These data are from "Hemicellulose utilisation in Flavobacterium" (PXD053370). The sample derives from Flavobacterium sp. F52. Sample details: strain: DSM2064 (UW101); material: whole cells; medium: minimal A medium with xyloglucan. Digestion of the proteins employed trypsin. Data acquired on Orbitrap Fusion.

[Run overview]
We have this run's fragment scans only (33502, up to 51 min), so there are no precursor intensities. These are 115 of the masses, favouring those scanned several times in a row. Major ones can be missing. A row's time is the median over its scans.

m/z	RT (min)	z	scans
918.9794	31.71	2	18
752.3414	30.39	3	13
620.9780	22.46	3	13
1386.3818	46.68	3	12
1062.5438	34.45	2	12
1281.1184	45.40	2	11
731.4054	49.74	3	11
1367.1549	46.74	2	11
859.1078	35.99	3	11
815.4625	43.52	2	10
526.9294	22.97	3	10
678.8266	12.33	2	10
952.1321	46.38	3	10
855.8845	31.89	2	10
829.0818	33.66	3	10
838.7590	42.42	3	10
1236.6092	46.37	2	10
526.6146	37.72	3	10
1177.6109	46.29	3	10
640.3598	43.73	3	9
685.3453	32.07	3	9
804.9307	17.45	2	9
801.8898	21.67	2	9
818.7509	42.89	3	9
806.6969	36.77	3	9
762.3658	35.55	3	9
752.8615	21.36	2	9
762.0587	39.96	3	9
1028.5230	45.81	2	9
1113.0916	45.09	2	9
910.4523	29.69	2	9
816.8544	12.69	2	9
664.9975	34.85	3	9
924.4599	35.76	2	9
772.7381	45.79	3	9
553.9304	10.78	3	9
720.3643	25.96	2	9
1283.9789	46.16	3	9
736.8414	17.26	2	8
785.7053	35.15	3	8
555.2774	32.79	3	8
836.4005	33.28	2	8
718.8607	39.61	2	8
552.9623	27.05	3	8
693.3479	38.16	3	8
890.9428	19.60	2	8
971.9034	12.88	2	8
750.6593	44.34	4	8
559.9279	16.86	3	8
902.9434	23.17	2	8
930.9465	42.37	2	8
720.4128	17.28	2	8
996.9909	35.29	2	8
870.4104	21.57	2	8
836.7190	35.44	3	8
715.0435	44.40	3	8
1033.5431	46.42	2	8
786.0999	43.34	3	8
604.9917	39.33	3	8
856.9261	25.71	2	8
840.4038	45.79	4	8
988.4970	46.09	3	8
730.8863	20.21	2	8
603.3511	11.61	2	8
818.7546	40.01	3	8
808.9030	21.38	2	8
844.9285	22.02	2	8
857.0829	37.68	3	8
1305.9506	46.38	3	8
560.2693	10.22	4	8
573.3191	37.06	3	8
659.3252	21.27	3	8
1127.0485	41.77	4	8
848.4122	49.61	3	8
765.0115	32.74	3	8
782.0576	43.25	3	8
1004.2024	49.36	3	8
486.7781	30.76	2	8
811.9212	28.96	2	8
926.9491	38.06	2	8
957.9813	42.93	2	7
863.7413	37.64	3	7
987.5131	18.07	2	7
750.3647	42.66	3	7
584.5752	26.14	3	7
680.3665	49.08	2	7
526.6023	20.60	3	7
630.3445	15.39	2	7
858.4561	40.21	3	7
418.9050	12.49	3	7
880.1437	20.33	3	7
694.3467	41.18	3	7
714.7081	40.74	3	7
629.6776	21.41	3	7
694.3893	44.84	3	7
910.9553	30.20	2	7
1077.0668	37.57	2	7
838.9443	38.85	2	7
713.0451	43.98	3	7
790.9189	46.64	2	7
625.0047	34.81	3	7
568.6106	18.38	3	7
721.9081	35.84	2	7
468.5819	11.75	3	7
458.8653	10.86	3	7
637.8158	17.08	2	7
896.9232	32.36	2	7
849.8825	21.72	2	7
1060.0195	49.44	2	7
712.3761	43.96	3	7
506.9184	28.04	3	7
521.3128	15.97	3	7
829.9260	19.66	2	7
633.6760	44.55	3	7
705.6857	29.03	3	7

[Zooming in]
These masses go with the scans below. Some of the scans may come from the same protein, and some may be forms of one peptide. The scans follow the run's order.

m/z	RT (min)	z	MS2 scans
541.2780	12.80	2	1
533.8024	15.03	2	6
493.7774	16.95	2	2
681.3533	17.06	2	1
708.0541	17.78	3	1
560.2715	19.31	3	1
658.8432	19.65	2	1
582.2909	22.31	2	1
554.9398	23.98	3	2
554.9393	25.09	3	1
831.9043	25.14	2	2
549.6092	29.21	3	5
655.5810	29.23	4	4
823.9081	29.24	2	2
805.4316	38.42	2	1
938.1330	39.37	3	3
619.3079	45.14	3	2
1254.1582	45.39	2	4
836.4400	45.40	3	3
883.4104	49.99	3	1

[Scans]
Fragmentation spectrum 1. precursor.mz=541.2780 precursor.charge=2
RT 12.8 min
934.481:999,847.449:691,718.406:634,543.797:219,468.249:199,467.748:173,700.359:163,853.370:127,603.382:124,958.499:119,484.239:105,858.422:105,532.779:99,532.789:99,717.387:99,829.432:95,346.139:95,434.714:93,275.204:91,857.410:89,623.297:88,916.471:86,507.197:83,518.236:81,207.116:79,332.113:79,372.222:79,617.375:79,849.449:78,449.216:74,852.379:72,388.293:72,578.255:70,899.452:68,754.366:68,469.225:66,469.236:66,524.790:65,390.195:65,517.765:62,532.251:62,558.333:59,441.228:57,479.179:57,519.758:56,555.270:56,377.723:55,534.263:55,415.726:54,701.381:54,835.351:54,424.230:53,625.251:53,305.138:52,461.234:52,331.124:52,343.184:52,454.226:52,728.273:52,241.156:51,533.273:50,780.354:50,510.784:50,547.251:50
Suggested sequence: FSEDTNLKK, probability 99%
Protein: Protein kinase domain-containing protein (ubiB, A0AAC9GIQ7, Flavobacterium anhuiense)
Labelled peaks:
934.481:999 "y8",847.449:691 "y7",718.406:634 "y6",543.797:219 "n/a",468.249:199 "y8^2 13C",467.748:173 "y8^2",700.359:163 "n/a",853.370:127 "n/a",603.382:124 "y5",958.499:119 "n/a",484.239:105 "n/a",858.422:105 "n/a",532.779:99 "n/a",532.789:99 "n/a",717.387:99 "n/a",829.432:95 "y7-H2O",346.139:95 "b3-H2O",434.714:93 "n/a",275.204:91 "y2",857.410:89 "n/a",623.297:88 "n/a",916.471:86 "y8-H2O",507.197:83 "n/a",518.236:81 "n/a",207.116:79 "a2",332.113:79 "n/a",372.222:79 "n/a",617.375:79 "n/a",849.449:78 "n/a",449.216:74 "n/a",852.379:72 "n/a",388.293:72 "y3",578.255:70 "n/a",899.452:68 "n/a",754.366:68 "n/a",469.225:66 "n/a",469.236:66 "n/a",524.790:65 "n/a",390.195:65 "n/a",517.765:62 "n/a",532.251:62 "n/a",558.333:59 "n/a",441.228:57 "n/a",479.179:57 "b4",519.758:56 "n/a",555.270:56 "n/a",377.723:55 "n/a",534.263:55 "n/a",415.726:54 "n/a",701.381:54 "y6-NH3",835.351:54 "n/a",424.230:53 "y7^2",625.251:53 "n/a",305.138:52 "n/a",461.234:52 "n/a",331.124:52 "DTN internal",343.184:52 "n/a",454.226:52 "n/a",728.273:52 "n/a",241.156:51 "n/a",533.273:50 "n/a",780.354:50 "n/a",510.784:50 "n/a",547.251:50 "n/a"

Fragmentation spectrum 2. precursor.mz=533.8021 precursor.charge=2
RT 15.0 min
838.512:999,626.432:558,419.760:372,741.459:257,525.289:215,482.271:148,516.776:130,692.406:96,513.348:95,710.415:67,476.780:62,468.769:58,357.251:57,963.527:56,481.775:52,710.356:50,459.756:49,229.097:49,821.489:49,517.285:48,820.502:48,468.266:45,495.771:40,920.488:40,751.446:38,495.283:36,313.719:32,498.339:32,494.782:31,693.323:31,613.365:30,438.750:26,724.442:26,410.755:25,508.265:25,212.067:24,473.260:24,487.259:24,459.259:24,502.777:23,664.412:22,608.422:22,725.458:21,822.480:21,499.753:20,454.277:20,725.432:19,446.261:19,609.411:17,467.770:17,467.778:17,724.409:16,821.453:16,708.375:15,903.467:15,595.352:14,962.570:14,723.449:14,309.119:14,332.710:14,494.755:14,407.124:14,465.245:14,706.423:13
Suggested sequence: NNPDLRPIK, probability 99%
Labelled peaks:
838.512:999 "y7",626.432:558 "y5",419.760:372 "y7^2",741.459:257 "y6",525.289:215 "prec-NH3^2",482.271:148 "PDLR internal",516.776:130 "n/a",692.406:96 "PDLRPI internal",513.348:95 "y4",710.415:67 "n/a",476.780:62 "y8^2",468.769:58 "n/a",357.251:57 "y3",963.527:56 "n/a",481.775:52 "n/a",710.356:50 "b6",459.756:49 "n/a",229.097:49 "n/a",821.489:49 "y7-NH3",517.285:48 "n/a",820.502:48 "y7-H2O",468.266:45 "y8-NH3^2",495.771:40 "n/a",920.488:40 "b8",751.446:38 "n/a",495.283:36 "n/a",313.719:32 "y5^2",498.339:32 "n/a",494.782:31 "n/a",693.323:31 "b6-NH3",613.365:30 "n/a",438.750:26 "n/a",724.442:26 "n/a",410.755:25 "y7-H2O^2",508.265:25 "n/a",212.067:24 "b2-NH3",473.260:24 "n/a",487.259:24 "n/a",459.259:24 "n/a",502.777:23 "n/a",664.412:22 "n/a",608.422:22 "n/a",725.458:21 "n/a",822.480:21 "n/a",499.753:20 "n/a",454.277:20 "n/a",725.432:19 "n/a",446.261:19 "n/a",609.411:17 "y5-NH3",467.770:17 "n/a",467.778:17 "y8-H2O^2",724.409:16 "n/a",821.453:16 "n/a",708.375:15 "n/a",903.467:15 "b8-NH3",595.352:14 "n/a",962.570:14 "n/a",723.449:14 "y6-H2O",309.119:14 "b3-NH3",332.710:14 "n/a",494.755:14 "n/a",407.124:14 "n/a",465.245:14 "n/a",706.423:13 "n/a"

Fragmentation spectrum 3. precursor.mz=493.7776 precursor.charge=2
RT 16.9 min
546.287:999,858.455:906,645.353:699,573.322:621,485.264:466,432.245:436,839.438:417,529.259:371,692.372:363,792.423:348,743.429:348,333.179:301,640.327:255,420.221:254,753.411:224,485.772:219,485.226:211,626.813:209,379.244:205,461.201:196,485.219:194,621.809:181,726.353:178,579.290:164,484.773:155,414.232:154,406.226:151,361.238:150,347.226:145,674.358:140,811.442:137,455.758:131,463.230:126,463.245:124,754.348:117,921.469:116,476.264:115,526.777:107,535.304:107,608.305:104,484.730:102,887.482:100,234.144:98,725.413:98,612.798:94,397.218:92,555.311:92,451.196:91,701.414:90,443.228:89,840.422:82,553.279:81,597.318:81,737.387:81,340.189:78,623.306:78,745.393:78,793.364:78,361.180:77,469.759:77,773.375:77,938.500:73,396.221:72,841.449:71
Suggested sequence: KDGLPEISK, probability 99%
Labelled peaks:
546.287:999 "n/a",858.455:906 "y8",645.353:699 "n/a",573.322:621 "y5",485.264:466 "prec-NH3^2",432.245:436 "n/a",839.438:417 "n/a",529.259:371 "n/a",692.372:363 "n/a",792.423:348 "n/a",743.429:348 "y7",333.179:301 "n/a",640.327:255 "b6",420.221:254 "n/a",753.411:224 "b7",485.772:219 "n/a",485.226:211 "n/a",626.813:209 "n/a",379.244:205 "n/a",461.201:196 "n/a",485.219:194 "n/a",621.809:181 "n/a",726.353:178 "n/a",579.290:164 "n/a",484.773:155 "prec-H2O^2",414.232:154 "b4",406.226:151 "n/a",361.238:150 "n/a",347.226:145 "y3",674.358:140 "n/a",811.442:137 "n/a",455.758:131 "n/a",463.230:126 "n/a",463.245:124 "n/a",754.348:117 "n/a",921.469:116 "n/a",476.264:115 "y4",526.777:107 "n/a",535.304:107 "n/a",608.305:104 "n/a",484.730:102 "n/a",887.482:100 "n/a",234.144:98 "y2",725.413:98 "y7-H2O",612.798:94 "n/a",397.218:92 "n/a",555.311:92 "y5-H2O",451.196:91 "n/a",701.414:90 "n/a",443.228:89 "n/a",840.422:82 "n/a",553.279:81 "n/a",597.318:81 "n/a",737.387:81 "n/a",340.189:78 "n/a",623.306:78 "b6-NH3",745.393:78 "n/a",793.364:78 "n/a",361.180:77 "n/a",469.759:77 "n/a",773.375:77 "n/a",938.500:73 "n/a",396.221:72 "b4-H2O",841.449:71 "n/a"

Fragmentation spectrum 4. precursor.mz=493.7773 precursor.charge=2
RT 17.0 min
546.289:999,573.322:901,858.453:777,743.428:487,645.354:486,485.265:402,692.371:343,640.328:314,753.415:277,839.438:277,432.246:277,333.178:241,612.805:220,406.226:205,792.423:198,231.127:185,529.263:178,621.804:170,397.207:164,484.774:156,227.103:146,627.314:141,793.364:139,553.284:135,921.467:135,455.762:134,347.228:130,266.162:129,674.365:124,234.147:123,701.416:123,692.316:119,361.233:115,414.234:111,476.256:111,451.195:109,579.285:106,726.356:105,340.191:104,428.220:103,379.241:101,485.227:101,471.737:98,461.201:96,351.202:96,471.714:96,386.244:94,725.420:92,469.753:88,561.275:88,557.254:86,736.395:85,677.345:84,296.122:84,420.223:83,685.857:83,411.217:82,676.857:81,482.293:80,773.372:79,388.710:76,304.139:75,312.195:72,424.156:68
The same precursor as scan 3 and at about the same time. Shared peaks include that scan's b4, b6, b7, y3, y5, y7 and y8.
Suggested sequence: KDGLPEISK, probability 99%
Labelled peaks:
546.289:999 "n/a",573.322:901 "y5",858.453:777 "y8",743.428:487 "y7",645.354:486 "n/a",485.265:402 "prec-NH3^2",692.371:343 "n/a",640.328:314 "b6",753.415:277 "b7",839.438:277 "n/a",432.246:277 "n/a",333.178:241 "n/a",612.805:220 "n/a",406.226:205 "n/a",792.423:198 "n/a",231.127:185 "n/a",529.263:178 "n/a",621.804:170 "n/a",397.207:164 "b4-NH3",484.774:156 "prec-H2O^2",227.103:146 "b2-NH3",627.314:141 "n/a",793.364:139 "n/a",553.284:135 "n/a",921.467:135 "n/a",455.762:134 "n/a",347.228:130 "y3",266.162:129 "n/a",674.365:124 "n/a",234.147:123 "n/a",701.416:123 "n/a",692.316:119 "n/a",361.233:115 "n/a",414.234:111 "b4",476.256:111 "n/a",451.195:109 "n/a",579.285:106 "n/a",726.356:105 "n/a",340.191:104 "n/a",428.220:103 "n/a",379.241:101 "n/a",485.227:101 "n/a",471.737:98 "n/a",461.201:96 "n/a",351.202:96 "n/a",471.714:96 "n/a",386.244:94 "n/a",725.420:92 "y7-H2O",469.753:88 "n/a",561.275:88 "n/a",557.254:86 "n/a",736.395:85 "n/a",677.345:84 "n/a",296.122:84 "n/a",420.223:83 "n/a",685.857:83 "n/a",411.217:82 "n/a",676.857:81 "n/a",482.293:80 "n/a",773.372:79 "n/a",388.710:76 "n/a",304.139:75 "n/a",312.195:72 "n/a",424.156:68 "n/a"

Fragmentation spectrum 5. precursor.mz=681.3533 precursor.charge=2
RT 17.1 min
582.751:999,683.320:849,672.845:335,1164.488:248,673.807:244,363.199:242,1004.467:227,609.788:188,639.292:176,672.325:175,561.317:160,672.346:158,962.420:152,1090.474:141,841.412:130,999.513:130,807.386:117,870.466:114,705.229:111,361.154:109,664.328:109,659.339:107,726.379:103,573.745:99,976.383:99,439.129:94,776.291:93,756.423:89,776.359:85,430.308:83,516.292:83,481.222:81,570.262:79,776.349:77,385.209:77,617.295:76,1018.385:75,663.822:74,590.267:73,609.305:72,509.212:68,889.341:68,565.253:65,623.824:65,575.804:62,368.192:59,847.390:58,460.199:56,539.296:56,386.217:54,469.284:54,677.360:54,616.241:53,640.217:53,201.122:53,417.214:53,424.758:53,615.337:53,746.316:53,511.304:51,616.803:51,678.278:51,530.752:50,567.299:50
Suggested sequence: LRDGLIESDTSR, probability 90%
Labelled peaks:
582.751:999 "n/a",683.320:849 "n/a",672.845:335 "prec-NH3^2",1164.488:248 "n/a",673.807:244 "n/a",363.199:242 "y3",1004.467:227 "n/a",609.788:188 "n/a",639.292:176 "n/a",672.325:175 "n/a",561.317:160 "n/a",672.346:158 "prec-H2O^2",962.420:152 "n/a",1090.474:141 "n/a",841.412:130 "n/a",999.513:130 "b9",807.386:117 "y7",870.466:114 "n/a",705.229:111 "n/a",361.154:109 "n/a",664.328:109 "n/a",659.339:107 "n/a",726.379:103 "n/a",573.745:99 "n/a",976.383:99 "n/a",439.129:94 "n/a",776.291:93 "n/a",756.423:89 "n/a",776.359:85 "n/a",430.308:83 "n/a",516.292:83 "n/a",481.222:81 "n/a",570.262:79 "n/a",776.349:77 "n/a",385.209:77 "n/a",617.295:76 "n/a",1018.385:75 "n/a",663.822:74 "n/a",590.267:73 "n/a",609.305:72 "n/a",509.212:68 "n/a",889.341:68 "n/a",565.253:65 "y5",623.824:65 "n/a",575.804:62 "n/a",368.192:59 "b3-NH3",847.390:58 "n/a",460.199:56 "n/a",539.296:56 "n/a",386.217:54 "n/a",469.284:54 "n/a",677.360:54 "n/a",616.241:53 "n/a",640.217:53 "n/a",201.122:53 "n/a",417.214:53 "n/a",424.758:53 "n/a",615.337:53 "n/a",746.316:53 "n/a",511.304:51 "n/a",616.803:51 "n/a",678.278:51 "n/a",530.752:50 "n/a",567.299:50 "n/a"

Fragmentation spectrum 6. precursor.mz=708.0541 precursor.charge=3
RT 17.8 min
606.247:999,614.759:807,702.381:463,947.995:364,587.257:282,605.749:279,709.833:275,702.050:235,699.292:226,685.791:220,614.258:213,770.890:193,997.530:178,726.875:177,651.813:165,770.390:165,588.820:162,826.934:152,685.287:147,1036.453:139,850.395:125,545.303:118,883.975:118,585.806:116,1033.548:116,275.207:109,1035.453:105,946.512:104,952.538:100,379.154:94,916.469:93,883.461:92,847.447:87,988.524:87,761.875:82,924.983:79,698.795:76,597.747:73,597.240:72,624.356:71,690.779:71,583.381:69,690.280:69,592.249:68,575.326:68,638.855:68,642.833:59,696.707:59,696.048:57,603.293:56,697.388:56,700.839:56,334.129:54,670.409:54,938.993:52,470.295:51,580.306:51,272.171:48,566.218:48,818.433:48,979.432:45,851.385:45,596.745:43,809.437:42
Suggested sequence: KVEILSPANHSVEVNTEKK, probability 99%
Labelled peaks:
606.247:999 "n/a",614.759:807 "n/a",702.381:463 "prec-NH3^3",947.995:364 "y17^2",587.257:282 "n/a",605.749:279 "n/a",709.833:275 "n/a",702.050:235 "prec-H2O^3",699.292:226 "n/a",685.791:220 "n/a",614.258:213 "n/a",770.890:193 "y14^2 13C",997.530:178 "y18^2",726.875:177 "y13^2",651.813:165 "n/a",770.390:165 "y14^2",588.820:162 "b11^2",826.934:152 "y15^2",685.287:147 "n/a",1036.453:139 "n/a",850.395:125 "n/a",545.303:118 "b10^2",883.975:118 "n/a",585.806:116 "y10^2",1033.548:116 "y9",275.207:109 "y2",1035.453:105 "n/a",946.512:104 "y8",952.538:100 "b9",379.154:94 "n/a",916.469:93 "n/a",883.461:92 "y16^2",847.447:87 "y7",988.524:87 "b18^2",761.875:82 "y14-NH3^2",924.983:79 "n/a",698.795:76 "n/a",597.747:73 "n/a",597.240:72 "n/a",624.356:71 "n/a",690.779:71 "n/a",583.381:69 "b5",690.280:69 "n/a",592.249:68 "n/a",575.326:68 "n/a",638.855:68 "n/a",642.833:59 "y11^2",696.707:59 "n/a",696.048:57 "n/a",603.293:56 "n/a",697.388:56 "n/a",700.839:56 "n/a",334.129:54 "n/a",670.409:54 "b6",938.993:52 "y17-H2O^2",470.295:51 "b4",580.306:51 "b11-NH3^2",272.171:48 "n/a",566.218:48 "n/a",818.433:48 "n/a",979.432:45 "n/a",851.385:45 "n/a",596.745:43 "n/a",809.437:42 "b15^2"

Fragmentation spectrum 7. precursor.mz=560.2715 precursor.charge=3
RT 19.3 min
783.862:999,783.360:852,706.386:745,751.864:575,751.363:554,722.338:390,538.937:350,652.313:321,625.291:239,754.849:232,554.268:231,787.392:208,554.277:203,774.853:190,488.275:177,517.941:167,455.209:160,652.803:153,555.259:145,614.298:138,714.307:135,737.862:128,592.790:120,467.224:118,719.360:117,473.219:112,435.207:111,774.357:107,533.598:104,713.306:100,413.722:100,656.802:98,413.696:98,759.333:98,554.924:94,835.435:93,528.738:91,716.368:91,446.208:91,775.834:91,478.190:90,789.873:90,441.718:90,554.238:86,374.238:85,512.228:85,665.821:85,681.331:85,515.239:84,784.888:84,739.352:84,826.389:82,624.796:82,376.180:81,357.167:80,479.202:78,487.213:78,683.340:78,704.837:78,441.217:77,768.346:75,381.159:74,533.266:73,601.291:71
Suggested sequence: IGM(+15.99)LHGNSM(+15.99)FANAGVK, probability 99%
Labelled peaks:
783.862:999 "y15^2 13C",783.360:852 "y15^2",706.386:745 "y7",751.864:575 "y15-CH4SO^2 13C",751.363:554 "y15-CH4SO^2",722.338:390 "n/a",538.937:350 "prec-CH4SO^3",652.313:321 "n/a",625.291:239 "n/a",754.849:232 "y14^2",554.268:231 "prec-H2O^3",787.392:208 "n/a",554.277:203 "n/a",774.853:190 "y15-NH3^2",488.275:177 "n/a",517.941:167 "n/a",455.209:160 "n/a",652.803:153 "n/a",555.259:145 "n/a",614.298:138 "n/a",714.307:135 "n/a",737.862:128 "n/a",592.790:120 "y12-CH4SO^2",467.224:118 "n/a",719.360:117 "n/a",473.219:112 "n/a",435.207:111 "n/a",774.357:107 "y15-H2O^2",533.598:104 "n/a",713.306:100 "n/a",413.722:100 "n/a",656.802:98 "n/a",413.696:98 "b8^2",759.333:98 "n/a",554.924:94 "n/a",835.435:93 "n/a",528.738:91 "n/a",716.368:91 "n/a",446.208:91 "n/a",775.834:91 "n/a",478.190:90 "n/a",789.873:90 "n/a",441.718:90 "n/a",554.238:86 "n/a",374.238:85 "y4",512.228:85 "n/a",665.821:85 "n/a",681.331:85 "y13^2",515.239:84 "n/a",784.888:84 "n/a",739.352:84 "b7",826.389:82 "b8",624.796:82 "y12^2",376.180:81 "n/a",357.167:80 "n/a",479.202:78 "n/a",487.213:78 "b9^2",683.340:78 "n/a",704.837:78 "n/a",441.217:77 "n/a",768.346:75 "n/a",381.159:74 "n/a",533.266:73 "n/a",601.291:71 "n/a"

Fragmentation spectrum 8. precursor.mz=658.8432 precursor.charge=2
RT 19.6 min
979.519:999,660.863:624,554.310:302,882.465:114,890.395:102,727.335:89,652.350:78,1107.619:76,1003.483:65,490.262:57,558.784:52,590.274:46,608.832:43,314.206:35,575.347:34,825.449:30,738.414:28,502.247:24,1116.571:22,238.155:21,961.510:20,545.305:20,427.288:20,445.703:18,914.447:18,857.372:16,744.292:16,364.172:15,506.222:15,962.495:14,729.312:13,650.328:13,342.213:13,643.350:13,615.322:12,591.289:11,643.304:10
Suggested sequence: SIILYHDEAQK, probability 99%
Labelled peaks:
979.519:999 "n/a",660.863:624 "n/a",554.310:302 "n/a",882.465:114 "n/a",890.395:102 "y7",727.335:89 "y6",652.350:78 "n/a",1107.619:76 "n/a",1003.483:65 "y8",490.262:57 "n/a",558.784:52 "y9^2",590.274:46 "y5",608.832:43 "n/a",314.206:35 "b3",575.347:34 "n/a",825.449:30 "n/a",738.414:28 "n/a",502.247:24 "y8^2",1116.571:22 "y9",238.155:21 "n/a",961.510:20 "n/a",545.305:20 "n/a",427.288:20 "b4",445.703:18 "y7^2",914.447:18 "n/a",857.372:16 "n/a",744.292:16 "n/a",364.172:15 "y6^2",506.222:15 "n/a",962.495:14 "n/a",729.312:13 "n/a",650.328:13 "prec-NH3^2",342.213:13 "n/a",643.350:13 "n/a",615.322:12 "y10^2",591.289:11 "n/a",643.304:10 "n/a"

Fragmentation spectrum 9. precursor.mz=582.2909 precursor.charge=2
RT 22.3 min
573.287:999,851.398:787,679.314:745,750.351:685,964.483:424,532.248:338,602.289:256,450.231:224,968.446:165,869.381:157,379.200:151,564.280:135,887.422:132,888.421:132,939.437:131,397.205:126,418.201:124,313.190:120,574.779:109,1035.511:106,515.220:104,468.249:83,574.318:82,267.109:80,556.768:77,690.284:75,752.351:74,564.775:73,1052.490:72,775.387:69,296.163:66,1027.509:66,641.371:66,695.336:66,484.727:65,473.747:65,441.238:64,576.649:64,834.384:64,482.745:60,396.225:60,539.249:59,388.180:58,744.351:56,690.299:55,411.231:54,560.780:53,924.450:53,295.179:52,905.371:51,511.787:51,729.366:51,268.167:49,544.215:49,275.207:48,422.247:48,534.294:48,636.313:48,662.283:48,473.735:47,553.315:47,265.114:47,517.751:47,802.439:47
Suggested sequence: QALTAFNAGDR, probability 99%
Protein: G-D-S-L family lipolytic protein (SAMN02927916_1063, A0ABY0LCL9, Flavobacterium anhuiense)
Labelled peaks:
573.287:999 "prec-H2O^2",851.398:787 "y8",679.314:745 "y6",750.351:685 "y7",964.483:424 "y9",532.248:338 "y5",602.289:256 "n/a",450.231:224 "n/a",968.446:165 "n/a",869.381:157 "n/a",379.200:151 "n/a",564.280:135 "n/a",887.422:132 "n/a",888.421:132 "n/a",939.437:131 "n/a",397.205:126 "b4-NH3",418.201:124 "y4",313.190:120 "n/a",574.779:109 "n/a",1035.511:106 "y10",515.220:104 "y5-NH3",468.249:83 "b5-NH3",574.318:82 "n/a",267.109:80 "n/a",556.768:77 "n/a",690.284:75 "n/a",752.351:74 "n/a",564.775:73 "n/a",1052.490:72 "n/a",775.387:69 "n/a",296.163:66 "b3-NH3",1027.509:66 "n/a",641.371:66 "n/a",695.336:66 "n/a",484.727:65 "n/a",473.747:65 "n/a",441.238:64 "n/a",576.649:64 "n/a",834.384:64 "n/a",482.745:60 "y9^2",396.225:60 "b4-H2O",539.249:59 "n/a",388.180:58 "n/a",744.351:56 "n/a",690.299:55 "n/a",411.231:54 "n/a",560.780:53 "n/a",924.450:53 "n/a",295.179:52 "b3-H2O",905.371:51 "n/a",511.787:51 "n/a",729.366:51 "n/a",268.167:49 "n/a",544.215:49 "n/a",275.207:48 "n/a",422.247:48 "n/a",534.294:48 "n/a",636.313:48 "n/a",662.283:48 "y6-NH3",473.735:47 "y9-H2O^2",553.315:47 "n/a",265.114:47 "n/a",517.751:47 "n/a",802.439:47 "n/a"

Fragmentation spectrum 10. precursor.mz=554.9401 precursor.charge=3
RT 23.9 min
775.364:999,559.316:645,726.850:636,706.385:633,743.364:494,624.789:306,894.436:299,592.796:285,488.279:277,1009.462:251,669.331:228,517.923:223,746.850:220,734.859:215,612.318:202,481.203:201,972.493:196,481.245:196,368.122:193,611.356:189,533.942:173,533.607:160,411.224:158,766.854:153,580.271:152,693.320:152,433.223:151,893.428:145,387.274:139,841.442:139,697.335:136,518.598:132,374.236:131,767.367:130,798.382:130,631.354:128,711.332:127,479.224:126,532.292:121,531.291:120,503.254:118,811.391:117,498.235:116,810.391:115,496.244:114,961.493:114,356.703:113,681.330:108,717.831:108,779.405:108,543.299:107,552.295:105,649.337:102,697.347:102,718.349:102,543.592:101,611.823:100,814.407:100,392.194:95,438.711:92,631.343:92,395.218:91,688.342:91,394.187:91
Compared with scan 7, this peptide measures about 15.99 Da lighter. The peaks in common include that scan's y4, y7, y12^2 and y13^2. Shifted by that mass, divided by the ion's charge: that scan's b8 to 810.391, y14^2 to 746.850, y15^2 to 775.364.
Suggested sequence: IGMLHGNSM(+15.99)FANAGVK, probability 99%
Labelled peaks:
775.364:999 "y15^2",559.316:645 "y6",726.850:636 "n/a",706.385:633 "y7",743.364:494 "y15-CH4SO^2",624.789:306 "y12^2",894.436:299 "n/a",592.796:285 "n/a",488.279:277 "y5",1009.462:251 "n/a",669.331:228 "n/a",517.923:223 "n/a",746.850:220 "y14^2",734.859:215 "n/a",612.318:202 "n/a",481.203:201 "n/a",972.493:196 "n/a",481.245:196 "n/a",368.122:193 "n/a",611.356:189 "n/a",533.942:173 "prec-CH4SO^3 13C",533.607:160 "prec-CH4SO^3",411.224:158 "n/a",766.854:153 "y15-NH3^2",580.271:152 "n/a",693.320:152 "n/a",433.223:151 "n/a",893.428:145 "b9-CH4SO",387.274:139 "n/a",841.442:139 "n/a",697.335:136 "n/a",518.598:132 "n/a",374.236:131 "y4",767.367:130 "n/a",798.382:130 "n/a",631.354:128 "n/a",711.332:127 "n/a",479.224:126 "n/a",532.292:121 "n/a",531.291:120 "n/a",503.254:118 "n/a",811.391:117 "b8 13C",498.235:116 "y14^3",810.391:115 "b8",496.244:114 "n/a",961.493:114 "n/a",356.703:113 "n/a",681.330:108 "y13^2",717.831:108 "n/a",779.405:108 "n/a",543.299:107 "n/a",552.295:105 "b5",649.337:102 "n/a",697.347:102 "n/a",718.349:102 "n/a",543.592:101 "n/a",611.823:100 "n/a",814.407:100 "n/a",392.194:95 "n/a",438.711:92 "n/a",631.343:92 "n/a",395.218:91 "n/a",688.342:91 "n/a",394.187:91 "n/a"

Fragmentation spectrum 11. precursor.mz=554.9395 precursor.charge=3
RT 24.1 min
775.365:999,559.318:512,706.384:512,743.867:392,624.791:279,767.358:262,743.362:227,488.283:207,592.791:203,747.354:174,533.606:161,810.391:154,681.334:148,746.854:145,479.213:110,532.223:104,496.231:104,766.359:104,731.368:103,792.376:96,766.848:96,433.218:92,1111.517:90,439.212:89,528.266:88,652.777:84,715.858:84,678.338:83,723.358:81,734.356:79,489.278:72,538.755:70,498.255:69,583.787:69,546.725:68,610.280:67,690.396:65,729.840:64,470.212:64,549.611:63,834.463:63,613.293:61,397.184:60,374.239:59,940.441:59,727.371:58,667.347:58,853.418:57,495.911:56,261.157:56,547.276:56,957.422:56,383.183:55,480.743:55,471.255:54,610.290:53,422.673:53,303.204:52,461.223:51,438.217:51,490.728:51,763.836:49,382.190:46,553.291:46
The same precursor as scan 10 and at about the same time. The peaks in common include scan 10's y4, y5, y6, y7, y12^2, y13^2, y14^2 and y15^2.
Suggested sequence: IGMLHGNSM(+15.99)FANAGVK, probability 99%
Labelled peaks:
775.365:999 "y15^2",559.318:512 "y6",706.384:512 "y7",743.867:392 "y15-CH4SO^2 13C",624.791:279 "y12^2",767.358:262 "n/a",743.362:227 "y15-CH4SO^2",488.283:207 "y5",592.791:203 "y12-CH4SO^2",747.354:174 "y14^2 13C",533.606:161 "prec-CH4SO^3",810.391:154 "b8",681.334:148 "y13^2",746.854:145 "y14^2",479.213:110 "b9^2",532.223:104 "n/a",496.231:104 "n/a",766.359:104 "y15-H2O^2",731.368:103 "n/a",792.376:96 "b8-H2O",766.848:96 "y15-NH3^2",433.218:92 "n/a",1111.517:90 "y11",439.212:89 "GMLH internal",528.266:88 "n/a",652.777:84 "n/a",715.858:84 "n/a",678.338:83 "n/a",723.358:81 "b7",734.356:79 "n/a",489.278:72 "n/a",538.755:70 "n/a",498.255:69 "n/a",583.787:69 "n/a",546.725:68 "n/a",610.280:67 "n/a",690.396:65 "n/a",729.840:64 "n/a",470.212:64 "b9-H2O^2",549.611:63 "n/a",834.463:63 "n/a",613.293:61 "n/a",397.184:60 "b8-NH3^2",374.239:59 "y4",940.441:59 "n/a",727.371:58 "n/a",667.347:58 "n/a",853.418:57 "y8",495.911:56 "n/a",261.157:56 "n/a",547.276:56 "n/a",957.422:56 "b9",383.183:55 "n/a",480.743:55 "n/a",471.255:54 "y5-NH3",610.290:53 "n/a",422.673:53 "n/a",303.204:52 "y3",461.223:51 "n/a",438.217:51 "n/a",490.728:51 "n/a",763.836:49 "n/a",382.190:46 "MLH internal",553.291:46 "n/a"

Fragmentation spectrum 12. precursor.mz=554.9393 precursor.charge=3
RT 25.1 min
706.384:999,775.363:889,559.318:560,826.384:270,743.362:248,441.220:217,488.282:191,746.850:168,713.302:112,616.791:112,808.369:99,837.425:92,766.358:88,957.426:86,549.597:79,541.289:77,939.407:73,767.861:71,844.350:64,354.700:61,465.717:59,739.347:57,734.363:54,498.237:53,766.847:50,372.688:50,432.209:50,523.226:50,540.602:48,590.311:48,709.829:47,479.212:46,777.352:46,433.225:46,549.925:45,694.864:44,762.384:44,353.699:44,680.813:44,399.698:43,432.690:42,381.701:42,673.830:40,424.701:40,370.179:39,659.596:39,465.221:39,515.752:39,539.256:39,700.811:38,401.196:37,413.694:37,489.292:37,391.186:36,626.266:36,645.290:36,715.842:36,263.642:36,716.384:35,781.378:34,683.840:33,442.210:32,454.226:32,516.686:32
The same precursor as scan 11. A modification may sit on another residue here, which would move the fragments between the two sites. Shared peaks include scan 11's b9, b9^2, y5, y6, y7, y14^2 and y15^2.
Suggested sequence: IGM(+15.99)LHGNSMFANAGVK, probability 99%
Labelled peaks:
706.384:999 "y7",775.363:889 "y15^2",559.318:560 "y6",826.384:270 "b8",743.362:248 "y15-CH4SO^2",441.220:217 "n/a",488.282:191 "y5",746.850:168 "y14^2",713.302:112 "n/a",616.791:112 "y12^2",808.369:99 "b8-H2O",837.425:92 "y8",766.358:88 "y15-H2O^2",957.426:86 "b9",549.597:79 "n/a",541.289:77 "n/a",939.407:73 "b9-H2O",767.861:71 "n/a",844.350:64 "n/a",354.700:61 "n/a",465.717:59 "n/a",739.347:57 "b7",734.363:54 "n/a",498.237:53 "y14^3",766.847:50 "y15-NH3^2",372.688:50 "n/a",432.209:50 "n/a",523.226:50 "n/a",540.602:48 "n/a",590.311:48 "n/a",709.829:47 "n/a",479.212:46 "b9^2",777.352:46 "n/a",433.225:46 "n/a",549.925:45 "n/a",694.864:44 "n/a",762.384:44 "b8-CH4SO",353.699:44 "y7^2",680.813:44 "b13^2",399.698:43 "n/a",432.690:42 "n/a",381.701:42 "n/a",673.830:40 "n/a",424.701:40 "n/a",370.179:39 "b7^2",659.596:39 "n/a",465.221:39 "n/a",515.752:39 "n/a",539.256:39 "y11-H2O^2",700.811:38 "b14-NH3^2",401.196:37 "n/a",413.694:37 "b8^2",489.292:37 "n/a",391.186:36 "n/a",626.266:36 "n/a",645.290:36 "b12^2",715.842:36 "n/a",263.642:36 "n/a",716.384:35 "n/a",781.378:34 "n/a",683.840:33 "n/a",442.210:32 "n/a",454.226:32 "n/a",516.686:32 "n/a"

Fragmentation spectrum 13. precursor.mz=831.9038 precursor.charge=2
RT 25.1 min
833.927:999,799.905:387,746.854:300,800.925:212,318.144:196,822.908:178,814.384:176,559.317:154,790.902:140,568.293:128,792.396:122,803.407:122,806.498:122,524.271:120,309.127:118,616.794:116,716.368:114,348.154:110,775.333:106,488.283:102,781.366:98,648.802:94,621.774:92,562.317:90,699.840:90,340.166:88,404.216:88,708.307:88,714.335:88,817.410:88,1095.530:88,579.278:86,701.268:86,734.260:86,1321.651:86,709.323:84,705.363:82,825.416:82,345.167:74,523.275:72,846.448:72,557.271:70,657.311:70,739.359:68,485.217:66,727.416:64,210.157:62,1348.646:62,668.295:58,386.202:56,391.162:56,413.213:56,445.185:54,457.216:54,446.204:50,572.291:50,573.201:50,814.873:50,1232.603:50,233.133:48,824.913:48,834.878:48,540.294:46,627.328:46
The same neutral mass as scan 12, at another charge and at about the same time. Shared peaks include scan 12's b7, y5, y6, y12^2 and y14^2.
Suggested sequence: IGM(+15.99)LHGNSMFANAGVK, probability 99%
Labelled peaks:
833.927:999 "n/a",799.905:387 "prec-CH4SO^2",746.854:300 "y14^2",800.925:212 "n/a",318.144:196 "b3",822.908:178 "prec-H2O^2",814.384:176 "n/a",559.317:154 "y6",790.902:140 "n/a",568.293:128 "b5",792.396:122 "n/a",803.407:122 "n/a",806.498:122 "n/a",524.271:120 "n/a",309.127:118 "n/a",616.794:116 "y12^2",716.368:114 "n/a",348.154:110 "n/a",775.333:106 "n/a",488.283:102 "y5",781.366:98 "n/a",648.802:94 "n/a",621.774:92 "n/a",562.317:90 "n/a",699.840:90 "n/a",340.166:88 "n/a",404.216:88 "n/a",708.307:88 "n/a",714.335:88 "n/a",817.410:88 "n/a",1095.530:88 "y11",579.278:86 "n/a",701.268:86 "n/a",734.260:86 "n/a",1321.651:86 "n/a",709.323:84 "b14^2",705.363:82 "n/a",825.416:82 "n/a",345.167:74 "n/a",523.275:72 "n/a",846.448:72 "n/a",557.271:70 "n/a",657.311:70 "n/a",739.359:68 "b7",485.217:66 "n/a",727.416:64 "n/a",210.157:62 "n/a",1348.646:62 "n/a",668.295:58 "n/a",386.202:56 "n/a",391.162:56 "n/a",413.213:56 "n/a",445.185:54 "n/a",457.216:54 "n/a",446.204:50 "n/a",572.291:50 "n/a",573.201:50 "n/a",814.873:50 "n/a",1232.603:50 "y12",233.133:48 "n/a",824.913:48 "n/a",834.878:48 "n/a",540.294:46 "a5",627.328:46 "n/a"

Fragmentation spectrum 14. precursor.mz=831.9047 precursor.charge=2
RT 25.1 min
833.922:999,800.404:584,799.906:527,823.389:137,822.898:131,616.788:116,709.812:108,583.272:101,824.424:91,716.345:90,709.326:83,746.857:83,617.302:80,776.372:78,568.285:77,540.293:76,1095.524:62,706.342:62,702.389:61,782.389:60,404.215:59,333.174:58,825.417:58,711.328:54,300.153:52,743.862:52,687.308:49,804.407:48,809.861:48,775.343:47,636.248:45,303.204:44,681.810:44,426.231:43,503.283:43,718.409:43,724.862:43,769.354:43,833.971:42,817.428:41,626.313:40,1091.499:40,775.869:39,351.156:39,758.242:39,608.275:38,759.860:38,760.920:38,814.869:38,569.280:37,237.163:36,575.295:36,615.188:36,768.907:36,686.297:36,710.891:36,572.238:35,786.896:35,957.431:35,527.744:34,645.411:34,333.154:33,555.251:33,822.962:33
Same neutral mass as scan 12, at another charge and at about the same time. Recurring here: that scan's b9, y12^2 and y14^2.
Suggested sequence: IGM(+15.99)LHGNSMFANAGVK, probability 90%
Labelled peaks:
833.922:999 "n/a",800.404:584 "prec-CH4SO^2 13C",799.906:527 "prec-CH4SO^2",823.389:137 "prec-NH3^2",822.898:131 "prec-H2O^2",616.788:116 "y12^2",709.812:108 "n/a",583.272:101 "n/a",824.424:91 "n/a",716.345:90 "n/a",709.326:83 "b14^2",746.857:83 "y14^2",617.302:80 "n/a",776.372:78 "n/a",568.285:77 "b5",540.293:76 "n/a",1095.524:62 "y11",706.342:62 "n/a",702.389:61 "n/a",782.389:60 "n/a",404.215:59 "n/a",333.174:58 "n/a",825.417:58 "n/a",711.328:54 "n/a",300.153:52 "n/a",743.862:52 "n/a",687.308:49 "n/a",804.407:48 "n/a",809.861:48 "n/a",775.343:47 "n/a",636.248:45 "n/a",303.204:44 "y3",681.810:44 "n/a",426.231:43 "n/a",503.283:43 "n/a",718.409:43 "n/a",724.862:43 "n/a",769.354:43 "n/a",833.971:42 "n/a",817.428:41 "n/a",626.313:40 "n/a",1091.499:40 "n/a",775.869:39 "n/a",351.156:39 "n/a",758.242:39 "n/a",608.275:38 "y12-NH3^2",759.860:38 "n/a",760.920:38 "n/a",814.869:38 "n/a",569.280:37 "n/a",237.163:36 "n/a",575.295:36 "n/a",615.188:36 "n/a",768.907:36 "n/a",686.297:36 "n/a",710.891:36 "n/a",572.238:35 "n/a",786.896:35 "n/a",957.431:35 "b9",527.744:34 "n/a",645.411:34 "n/a",333.154:33 "n/a",555.251:33 "n/a",822.962:33 "n/a"

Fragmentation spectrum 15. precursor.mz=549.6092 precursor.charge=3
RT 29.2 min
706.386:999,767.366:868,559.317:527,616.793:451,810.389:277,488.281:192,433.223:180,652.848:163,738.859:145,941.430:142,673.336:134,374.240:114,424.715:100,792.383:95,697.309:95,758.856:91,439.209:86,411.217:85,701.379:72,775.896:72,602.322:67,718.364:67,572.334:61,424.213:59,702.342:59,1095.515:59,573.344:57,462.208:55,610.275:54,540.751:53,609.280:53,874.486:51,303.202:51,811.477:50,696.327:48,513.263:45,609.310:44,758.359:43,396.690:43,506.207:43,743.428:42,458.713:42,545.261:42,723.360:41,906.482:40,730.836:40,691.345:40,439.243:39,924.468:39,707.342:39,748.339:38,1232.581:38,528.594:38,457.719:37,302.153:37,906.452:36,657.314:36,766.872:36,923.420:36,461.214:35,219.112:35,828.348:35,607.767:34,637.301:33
Against scan 13, the neutral mass is about 15.99 Da lighter. Recurring here: that scan's y5, y6, y11, y12 and y12^2. Moved by the same mass, divided by the ion's charge: scan 13's b3 to 302.153, b7 to 723.360, y14^2 to 738.859.
Suggested sequence: IGMLHGNSMFANAGVK, probability 99%
Labelled peaks:
706.386:999 "y7",767.366:868 "y15^2",559.317:527 "y6",616.793:451 "y12^2",810.389:277 "b8",488.281:192 "y5",433.223:180 "n/a",652.848:163 "n/a",738.859:145 "y14^2",941.430:142 "b9",673.336:134 "y13^2",374.240:114 "y4",424.715:100 "n/a",792.383:95 "b8-H2O",697.309:95 "n/a",758.856:91 "y15-NH3^2",439.209:86 "GMLH internal",411.217:85 "n/a",701.379:72 "n/a",775.896:72 "n/a",602.322:67 "n/a",718.364:67 "n/a",572.334:61 "n/a",424.213:59 "n/a",702.342:59 "n/a",1095.515:59 "y11",573.344:57 "n/a",462.208:55 "b9-H2O^2",610.275:54 "n/a",540.751:53 "n/a",609.280:53 "n/a",874.486:51 "n/a",303.202:51 "y3",811.477:50 "n/a",696.327:48 "n/a",513.263:45 "n/a",609.310:44 "b6",758.359:43 "y15-H2O^2",396.690:43 "b8-H2O^2",506.207:43 "n/a",743.428:42 "n/a",458.713:42 "n/a",545.261:42 "n/a",723.360:41 "b7",906.482:40 "n/a",730.836:40 "n/a",691.345:40 "n/a",439.243:39 "n/a",924.468:39 "y9",707.342:39 "n/a",748.339:38 "n/a",1232.581:38 "y12",528.594:38 "n/a",457.719:37 "n/a",302.153:37 "b3",906.452:36 "y9-H2O",657.314:36 "n/a",766.872:36 "n/a",923.420:36 "b9-H2O",461.214:35 "n/a",219.112:35 "FA internal",828.348:35 "n/a",607.767:34 "n/a",637.301:33 "n/a"

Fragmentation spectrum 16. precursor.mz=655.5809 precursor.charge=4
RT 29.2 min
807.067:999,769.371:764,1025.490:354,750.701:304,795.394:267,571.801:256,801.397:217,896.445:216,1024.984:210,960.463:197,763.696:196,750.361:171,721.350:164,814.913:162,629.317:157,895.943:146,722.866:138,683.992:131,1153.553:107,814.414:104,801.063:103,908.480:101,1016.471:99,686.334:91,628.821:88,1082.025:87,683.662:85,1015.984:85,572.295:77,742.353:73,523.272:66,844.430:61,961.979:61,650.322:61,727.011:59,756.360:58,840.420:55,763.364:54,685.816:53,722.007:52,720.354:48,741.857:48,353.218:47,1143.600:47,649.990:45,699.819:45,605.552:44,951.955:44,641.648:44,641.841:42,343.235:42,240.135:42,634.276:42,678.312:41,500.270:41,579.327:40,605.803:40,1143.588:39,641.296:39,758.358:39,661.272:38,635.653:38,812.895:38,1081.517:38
Suggested sequence: TVIGSIEEYKQDNPHLTDRFEK, probability 99%
Labelled peaks:
807.067:999 "y20^3",769.371:764 "y19^3",1025.490:354 "y16^2 13C",750.701:304 "n/a",795.394:267 "y6",571.801:256 "y9^2",801.397:217 "n/a",896.445:216 "y14^2 13C",1024.984:210 "y16^2",960.463:197 "y15^2",763.696:196 "n/a",750.361:171 "y12^2",721.350:164 "y17^3",814.913:162 "y13^2 13C",629.317:157 "n/a",895.943:146 "y14^2",722.866:138 "n/a",683.992:131 "y16^3 13C",1153.553:107 "y19^2",814.414:104 "y13^2",801.063:103 "n/a",908.480:101 "y7",1016.471:99 "y16-NH3^2",686.334:91 "y11^2",628.821:88 "y10^2",1082.025:87 "y17^2 13C",683.662:85 "y16^3",1015.984:85 "y16-H2O^2",572.295:77 "n/a",742.353:73 "y12-NH3^2 13C",523.272:66 "y8^2",844.430:61 "n/a",961.979:61 "n/a",650.322:61 "n/a",727.011:59 "n/a",756.360:58 "n/a",840.420:55 "n/a",763.364:54 "n/a",685.816:53 "n/a",722.007:52 "n/a",720.354:48 "n/a",741.857:48 "y12-NH3^2",353.218:47 "b4-H2O",1143.600:47 "n/a",649.990:45 "n/a",699.819:45 "n/a",605.552:44 "y20^4",951.955:44 "y15-NH3^2",641.648:44 "n/a",641.841:42 "n/a",343.235:42 "n/a",240.135:42 "n/a",634.276:42 "n/a",678.312:41 "n/a",500.270:41 "n/a",579.327:40 "y4",605.803:40 "y20^4 13C",1143.588:39 "n/a",641.296:39 "n/a",758.358:39 "n/a",661.272:38 "n/a",635.653:38 "n/a",812.895:38 "n/a",1081.517:38 "y17^2"

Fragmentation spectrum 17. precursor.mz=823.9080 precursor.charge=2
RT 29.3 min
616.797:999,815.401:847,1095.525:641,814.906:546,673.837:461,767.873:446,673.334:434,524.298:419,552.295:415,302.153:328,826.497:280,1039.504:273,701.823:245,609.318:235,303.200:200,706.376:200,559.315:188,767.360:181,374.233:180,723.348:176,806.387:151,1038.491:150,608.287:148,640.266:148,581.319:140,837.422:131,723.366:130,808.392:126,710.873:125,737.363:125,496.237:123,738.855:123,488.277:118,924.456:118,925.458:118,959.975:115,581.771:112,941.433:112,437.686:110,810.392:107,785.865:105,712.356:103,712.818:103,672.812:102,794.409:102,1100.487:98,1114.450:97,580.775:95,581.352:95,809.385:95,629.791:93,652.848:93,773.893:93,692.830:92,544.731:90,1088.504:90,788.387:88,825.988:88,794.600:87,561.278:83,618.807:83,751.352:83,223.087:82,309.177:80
Same neutral mass as scan 15, in a different charge state and at about the same time. Shared peaks include that scan's y6, y7, y9, y11, y12^2, y13^2, y14^2 and y15^2.
Suggested sequence: IGMLHGNSMFANAGVK, probability 99%
Labelled peaks:
616.797:999 "y12^2",815.401:847 "prec-NH3^2",1095.525:641 "y11",814.906:546 "prec-H2O^2",673.837:461 "y13^2 13C",767.873:446 "n/a",673.334:434 "y13^2",524.298:419 "a5",552.295:415 "b5",302.153:328 "b3",826.497:280 "n/a",1039.504:273 "n/a",701.823:245 "n/a",609.318:235 "b6",303.200:200 "y3",706.376:200 "y7",559.315:188 "y6",767.360:181 "y15^2",374.233:180 "y4",723.348:176 "n/a",806.387:151 "n/a",1038.491:150 "y10",608.287:148 "y12-NH3^2",640.266:148 "n/a",581.319:140 "a6",837.422:131 "y8",723.366:130 "b7",808.392:126 "n/a",710.873:125 "n/a",737.363:125 "n/a",496.237:123 "n/a",738.855:123 "y14^2",488.277:118 "y5",924.456:118 "y9",925.458:118 "y9 13C",959.975:115 "n/a",581.771:112 "n/a",941.433:112 "b9",437.686:110 "n/a",810.392:107 "b8",785.865:105 "n/a",712.356:103 "n/a",712.818:103 "n/a",672.812:102 "b13^2",794.409:102 "n/a",1100.487:98 "n/a",1114.450:97 "n/a",580.775:95 "n/a",581.352:95 "n/a",809.385:95 "n/a",629.791:93 "n/a",652.848:93 "n/a",773.893:93 "n/a",692.830:92 "n/a",544.731:90 "n/a",1088.504:90 "b10",788.387:88 "n/a",825.988:88 "n/a",794.600:87 "n/a",561.278:83 "n/a",618.807:83 "n/a",751.352:83 "n/a",223.087:82 "n/a",309.177:80 "n/a"

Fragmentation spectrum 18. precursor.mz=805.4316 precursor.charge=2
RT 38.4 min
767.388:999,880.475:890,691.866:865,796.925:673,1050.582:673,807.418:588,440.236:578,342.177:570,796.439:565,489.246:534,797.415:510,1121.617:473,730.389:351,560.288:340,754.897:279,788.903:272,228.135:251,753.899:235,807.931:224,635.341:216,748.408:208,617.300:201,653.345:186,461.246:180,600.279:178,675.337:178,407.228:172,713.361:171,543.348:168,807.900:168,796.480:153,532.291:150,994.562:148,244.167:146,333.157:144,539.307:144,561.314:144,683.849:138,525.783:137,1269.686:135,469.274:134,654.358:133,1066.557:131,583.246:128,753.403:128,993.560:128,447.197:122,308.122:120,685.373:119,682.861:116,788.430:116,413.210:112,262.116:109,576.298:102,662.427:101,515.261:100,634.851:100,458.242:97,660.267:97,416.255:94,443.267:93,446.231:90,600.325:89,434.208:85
Suggested sequence: NLNFAGIINNVQHR, probability 99%
Labelled peaks:
767.388:999 "y6",880.475:890 "y7",691.866:865 "y12^2",796.925:673 "prec-NH3^2",1050.582:673 "y9",807.418:588 "n/a",440.236:578 "y3",342.177:570 "b3",796.439:565 "prec-H2O^2",489.246:534 "b4",797.415:510 "n/a",1121.617:473 "y10",730.389:351 "b7",560.288:340 "b5",754.897:279 "n/a",788.903:272 "n/a",228.135:251 "b2",753.899:235 "n/a",807.931:224 "n/a",635.341:216 "n/a",748.408:208 "y13^2",617.300:201 "b6",653.345:186 "y5",461.246:180 "n/a",600.279:178 "b6-NH3",675.337:178 "n/a",407.228:172 "n/a",713.361:171 "b7-NH3",543.348:168 "n/a",807.900:168 "n/a",796.480:153 "n/a",532.291:150 "a5",994.562:148 "y8 13C",244.167:146 "n/a",333.157:144 "NFA internal",539.307:144 "y4",561.314:144 "y10^2",683.849:138 "n/a",525.783:137 "y9^2",1269.686:135 "n/a",469.274:134 "n/a",654.358:133 "n/a",1066.557:131 "n/a",583.246:128 "n/a",753.403:128 "n/a",993.560:128 "y8",447.197:122 "n/a",308.122:120 "n/a",685.373:119 "n/a",682.861:116 "n/a",788.430:116 "n/a",413.210:112 "n/a",262.116:109 "n/a",576.298:102 "n/a",662.427:101 "n/a",515.261:100 "n/a",634.851:100 "y11^2",458.242:97 "n/a",660.267:97 "n/a",416.255:94 "n/a",443.267:93 "n/a",446.231:90 "n/a",600.325:89 "n/a",434.208:85 "n/a"

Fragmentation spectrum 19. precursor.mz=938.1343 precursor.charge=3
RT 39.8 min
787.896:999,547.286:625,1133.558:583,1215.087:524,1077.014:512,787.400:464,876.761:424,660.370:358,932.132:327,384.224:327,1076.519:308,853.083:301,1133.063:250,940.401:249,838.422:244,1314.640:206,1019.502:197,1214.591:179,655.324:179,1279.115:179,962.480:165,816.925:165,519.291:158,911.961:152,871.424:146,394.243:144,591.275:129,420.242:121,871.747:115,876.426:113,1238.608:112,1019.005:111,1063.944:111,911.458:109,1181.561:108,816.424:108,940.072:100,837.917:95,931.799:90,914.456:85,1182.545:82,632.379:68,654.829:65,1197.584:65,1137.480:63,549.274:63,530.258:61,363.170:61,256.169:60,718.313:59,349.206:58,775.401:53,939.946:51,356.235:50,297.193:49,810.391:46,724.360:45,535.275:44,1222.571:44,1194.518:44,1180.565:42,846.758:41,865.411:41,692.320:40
Suggested sequence: no peptide assigned
A peptide near this m/z would explain some peaks: ALAQYLDNTFTPPAKPAEWYNATTK, 3+, precursor 937.80. Ions: y3 349.206, b4 384.224, y4 420.242, b5 547.286, b6 660.370, b7 775.401, y10 1180.565, b11 1238.608

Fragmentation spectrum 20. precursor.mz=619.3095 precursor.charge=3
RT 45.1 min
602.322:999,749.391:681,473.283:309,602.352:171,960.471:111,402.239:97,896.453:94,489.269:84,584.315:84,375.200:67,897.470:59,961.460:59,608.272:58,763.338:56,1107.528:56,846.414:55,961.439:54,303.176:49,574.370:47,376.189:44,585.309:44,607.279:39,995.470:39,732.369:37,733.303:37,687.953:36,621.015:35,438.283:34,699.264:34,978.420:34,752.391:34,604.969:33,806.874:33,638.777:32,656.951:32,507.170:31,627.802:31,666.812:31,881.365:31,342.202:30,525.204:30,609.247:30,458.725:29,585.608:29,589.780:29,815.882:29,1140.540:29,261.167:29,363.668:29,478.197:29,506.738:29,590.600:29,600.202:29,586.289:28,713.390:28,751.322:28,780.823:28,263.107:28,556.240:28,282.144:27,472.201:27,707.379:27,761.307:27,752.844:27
Suggested sequence: LIDFLDENFFEAVQR, probability 99%
Labelled peaks:
602.322:999 "y5",749.391:681 "y6",473.283:309 "y4",602.352:171 "b5",960.471:111 "b8",402.239:97 "y3",896.453:94 "y7",489.269:84 "b4",584.315:84 "y5-H2O",375.200:67 "y6^2",897.470:59 "n/a",961.460:59 "n/a",608.272:58 "n/a",763.338:56 "n/a",1107.528:56 "b9",846.414:55 "b7",961.439:54 "n/a",303.176:49 "y2",574.370:47 "n/a",376.189:44 "n/a",585.309:44 "y5-NH3",607.279:39 "n/a",995.470:39 "n/a",732.369:37 "y6-NH3",733.303:37 "n/a",687.953:36 "n/a",621.015:35 "n/a",438.283:34 "n/a",699.264:34 "n/a",978.420:34 "n/a",752.391:34 "n/a",604.969:33 "n/a",806.874:33 "y13-NH3^2",638.777:32 "n/a",656.951:32 "n/a",507.170:31 "n/a",627.802:31 "y10^2",666.812:31 "n/a",881.365:31 "n/a",342.202:30 "b3",525.204:30 "n/a",609.247:30 "n/a",458.725:29 "n/a",585.608:29 "n/a",589.780:29 "n/a",815.882:29 "n/a",1140.540:29 "n/a",261.167:29 "n/a",363.668:29 "n/a",478.197:29 "n/a",506.738:29 "n/a",590.600:29 "n/a",600.202:29 "n/a",586.289:28 "n/a",713.390:28 "n/a",751.322:28 "n/a",780.823:28 "n/a",263.107:28 "n/a",556.240:28 "n/a",282.144:27 "n/a",472.201:27 "LDEN internal",707.379:27 "n/a",761.307:27 "n/a",752.844:27 "n/a"

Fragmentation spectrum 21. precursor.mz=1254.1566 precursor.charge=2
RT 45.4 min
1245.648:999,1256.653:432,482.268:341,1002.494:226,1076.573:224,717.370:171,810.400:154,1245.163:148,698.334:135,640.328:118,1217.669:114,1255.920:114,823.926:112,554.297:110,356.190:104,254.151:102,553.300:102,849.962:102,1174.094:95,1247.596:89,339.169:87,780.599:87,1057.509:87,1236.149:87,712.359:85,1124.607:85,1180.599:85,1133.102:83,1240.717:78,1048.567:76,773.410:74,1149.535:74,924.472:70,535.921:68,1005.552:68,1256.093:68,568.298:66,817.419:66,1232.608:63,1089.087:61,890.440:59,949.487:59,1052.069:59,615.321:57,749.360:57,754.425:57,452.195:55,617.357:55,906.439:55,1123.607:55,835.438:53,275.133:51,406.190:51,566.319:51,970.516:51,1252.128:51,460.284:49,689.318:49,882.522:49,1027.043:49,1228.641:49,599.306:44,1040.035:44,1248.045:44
Suggested sequence: QNIPDELLNEILINATYAPTHK, probability 90%
Labelled peaks:
1245.648:999 "prec-NH3^2",1256.653:432 "n/a",482.268:341 "y4",1002.494:226 "y9",1076.573:224 "y19^2",717.370:171 "n/a",810.400:154 "b7",1245.163:148 "prec-H2O^2",698.334:135 "n/a",640.328:118 "n/a",1217.669:114 "n/a",1255.920:114 "n/a",823.926:112 "n/a",554.297:110 "n/a",356.190:104 "b3",254.151:102 "n/a",553.300:102 "y5",849.962:102 "n/a",1174.094:95 "n/a",1247.596:89 "n/a",339.169:87 "b3-NH3",780.599:87 "n/a",1057.509:87 "n/a",1236.149:87 "n/a",712.359:85 "n/a",1124.607:85 "y20-NH3^2",1180.599:85 "n/a",1133.102:83 "y20^2",1240.717:78 "n/a",1048.567:76 "n/a",773.410:74 "n/a",1149.535:74 "b10-NH3",924.472:70 "n/a",535.921:68 "n/a",1005.552:68 "n/a",1256.093:68 "n/a",568.298:66 "n/a",817.419:66 "y7",1232.608:63 "n/a",1089.087:61 "n/a",890.440:59 "n/a",949.487:59 "n/a",1052.069:59 "n/a",615.321:57 "n/a",749.360:57 "n/a",754.425:57 "n/a",452.195:55 "n/a",617.357:55 "n/a",906.439:55 "b8-NH3",1123.607:55 "n/a",835.438:53 "n/a",275.133:51 "n/a",406.190:51 "n/a",566.319:51 "n/a",970.516:51 "y17^2",1252.128:51 "n/a",460.284:49 "n/a",689.318:49 "n/a",882.522:49 "n/a",1027.043:49 "n/a",1228.641:49 "y11",599.306:44 "n/a",1040.035:44 "n/a",1248.045:44 "n/a"

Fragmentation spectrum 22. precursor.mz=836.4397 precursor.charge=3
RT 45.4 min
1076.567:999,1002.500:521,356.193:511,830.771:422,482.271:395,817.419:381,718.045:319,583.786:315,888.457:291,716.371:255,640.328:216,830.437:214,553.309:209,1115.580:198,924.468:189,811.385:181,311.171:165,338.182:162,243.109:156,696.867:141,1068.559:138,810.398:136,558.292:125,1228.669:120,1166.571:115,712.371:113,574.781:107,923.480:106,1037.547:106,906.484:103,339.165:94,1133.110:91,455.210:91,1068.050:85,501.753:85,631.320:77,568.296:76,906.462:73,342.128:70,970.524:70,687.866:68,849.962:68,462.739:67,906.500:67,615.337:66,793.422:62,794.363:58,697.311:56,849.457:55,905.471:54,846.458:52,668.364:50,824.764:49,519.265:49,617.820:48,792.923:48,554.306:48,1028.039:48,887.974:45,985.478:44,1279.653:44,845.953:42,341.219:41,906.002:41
The same neutral mass as scan 21, in a different charge state and at about the same time. Shared peaks include that scan's b7, y4, y5, y7, y9, y17^2, y19^2 and y20^2.
Suggested sequence: QNIPDELLNEILINATYAPTHK, probability 99%
Labelled peaks:
1076.567:999 "y19^2",1002.500:521 "y9",356.193:511 "b3",830.771:422 "prec-NH3^3",482.271:395 "y4",817.419:381 "y7",718.045:319 "y19^3",583.786:315 "n/a",888.457:291 "y8",716.371:255 "y6",640.328:216 "n/a",830.437:214 "prec-H2O^3",553.309:209 "y5",1115.580:198 "y10",924.468:189 "n/a",811.385:181 "n/a",311.171:165 "n/a",338.182:162 "b3-H2O",243.109:156 "b2",696.867:141 "n/a",1068.559:138 "y19-NH3^2 13C",810.398:136 "b7",558.292:125 "y10^2",1228.669:120 "y11",1166.571:115 "b10",712.371:113 "n/a",574.781:107 "n/a",923.480:106 "b8",1037.547:106 "n/a",906.484:103 "n/a",339.165:94 "b3-NH3",1133.110:91 "y20^2",455.210:91 "IPDE internal",1068.050:85 "y19-NH3^2",501.753:85 "y9^2",631.320:77 "n/a",568.296:76 "PDELL internal",906.462:73 "b8-NH3",342.128:70 "PDE internal",970.524:70 "y17^2",687.866:68 "n/a",849.962:68 "y15^2 13C",462.739:67 "n/a",906.500:67 "y16^2 13C",615.337:66 "n/a",793.422:62 "y14^2 13C",794.363:58 "n/a",697.311:56 "b6",849.457:55 "y15^2",905.471:54 "b8-H2O",846.458:52 "n/a",668.364:50 "n/a",824.764:49 "n/a",519.265:49 "n/a",617.820:48 "n/a",792.923:48 "y14^2",554.306:48 "n/a",1028.039:48 "y18^2",887.974:45 "n/a",985.478:44 "y9-NH3",1279.653:44 "b11",845.953:42 "n/a",341.219:41 "LLN internal",906.002:41 "y16^2"

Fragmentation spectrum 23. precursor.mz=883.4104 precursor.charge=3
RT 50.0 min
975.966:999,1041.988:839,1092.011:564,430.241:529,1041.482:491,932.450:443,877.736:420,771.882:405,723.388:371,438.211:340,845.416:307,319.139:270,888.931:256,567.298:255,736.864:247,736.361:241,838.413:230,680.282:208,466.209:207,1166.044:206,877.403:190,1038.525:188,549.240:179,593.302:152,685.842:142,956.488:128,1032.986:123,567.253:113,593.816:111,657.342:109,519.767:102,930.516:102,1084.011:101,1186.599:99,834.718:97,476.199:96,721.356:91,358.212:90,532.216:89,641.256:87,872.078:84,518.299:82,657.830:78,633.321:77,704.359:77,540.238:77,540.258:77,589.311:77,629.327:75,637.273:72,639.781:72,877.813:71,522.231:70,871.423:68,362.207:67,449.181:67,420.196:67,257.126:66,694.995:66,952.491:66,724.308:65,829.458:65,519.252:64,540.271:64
Suggested sequence: FGNFTMSSSFATGGAFSLDGVHPSAR, probability 99%
Protein: G-D-S-L family lipolytic protein (SAMN02927916_1063, A0ABY0LCL9, Flavobacterium anhuiense)
Labelled peaks:
975.966:999 "y20^2",1041.988:839 "y21^2 13C",1092.011:564 "y22^2",430.241:529 "y4",1041.482:491 "y21^2",932.450:443 "y19^2",877.736:420 "prec-NH3^3",771.882:405 "y16^2",723.388:371 "y7",438.211:340 "a4",845.416:307 "y17^2",319.139:270 "b3",888.931:256 "y18^2",567.298:255 "y5",736.864:247 "y15^2 13C",736.361:241 "y15^2",838.413:230 "y8",680.282:208 "b6-H2O",466.209:207 "b4",1166.044:206 "n/a",877.403:190 "prec-H2O^3",1038.525:188 "y10",549.240:179 "b5-H2O",593.302:152 "y11^2",685.842:142 "y14^2",956.488:128 "n/a",1032.986:123 "n/a",567.253:113 "b5",593.816:111 "n/a",657.342:109 "n/a",519.767:102 "y10^2",930.516:102 "n/a",1084.011:101 "n/a",1186.599:99 "n/a",834.718:97 "n/a",476.199:96 "n/a",721.356:91 "n/a",358.212:90 "n/a",532.216:89 "n/a",641.256:87 "n/a",872.078:84 "n/a",518.299:82 "n/a",657.830:78 "n/a",633.321:77 "n/a",704.359:77 "n/a",540.238:77 "n/a",540.258:77 "n/a",589.311:77 "n/a",629.327:75 "n/a",637.273:72 "n/a",639.781:72 "n/a",877.813:71 "n/a",522.231:70 "n/a",871.423:68 "n/a",362.207:67 "n/a",449.181:67 "b4-NH3",420.196:67 "n/a",257.126:66 "n/a",694.995:66 "n/a",952.491:66 "n/a",724.308:65 "n/a",829.458:65 "n/a",519.252:64 "n/a",540.271:64 "n/a"

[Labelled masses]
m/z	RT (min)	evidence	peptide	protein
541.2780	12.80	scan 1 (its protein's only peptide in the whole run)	FSEDTNLKK	ubiB (rests on one peptide)
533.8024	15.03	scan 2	NNPDLRPIK	-
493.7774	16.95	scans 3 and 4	KDGLPEISK	-
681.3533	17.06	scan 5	LRDGLIESDTSR	-
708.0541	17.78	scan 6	KVEILSPANHSVEVNTEKK	-
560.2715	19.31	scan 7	IGM(+15.99)LHGNSM(+15.99)FANAGVK	-
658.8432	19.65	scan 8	SIILYHDEAQK	-
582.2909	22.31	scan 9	QALTAFNAGDR	G-D-S-L family lipolytic protein (A0ABY0LCL9)
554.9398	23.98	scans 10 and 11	IGMLHGNSM(+15.99)FANAGVK	-
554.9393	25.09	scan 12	IGM(+15.99)LHGNSMFANAGVK	-
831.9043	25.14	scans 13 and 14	IGM(+15.99)LHGNSMFANAGVK	-
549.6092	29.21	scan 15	IGMLHGNSMFANAGVK	-
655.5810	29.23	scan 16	TVIGSIEEYKQDNPHLTDRFEK	-
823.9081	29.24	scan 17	IGMLHGNSMFANAGVK	-
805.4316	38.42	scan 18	NLNFAGIINNVQHR	-
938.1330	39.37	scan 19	unlabelled	-
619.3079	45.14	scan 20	LIDFLDENFFEAVQR	-
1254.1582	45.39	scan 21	QNIPDELLNEILINATYAPTHK	-
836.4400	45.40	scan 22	QNIPDELLNEILINATYAPTHK	-
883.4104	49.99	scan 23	FGNFTMSSSFATGGAFSLDGVHPSAR	G-D-S-L family lipolytic protein (A0ABY0LCL9)

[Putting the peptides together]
- Scans 9 and 23: 2 peptides of G-D-S-L family lipolytic protein (SAMN02927916_1063, A0ABY0LCL9, Flavobacterium anhuiense). These scans cover residues 303-313 and 460-485 of its 523 residues.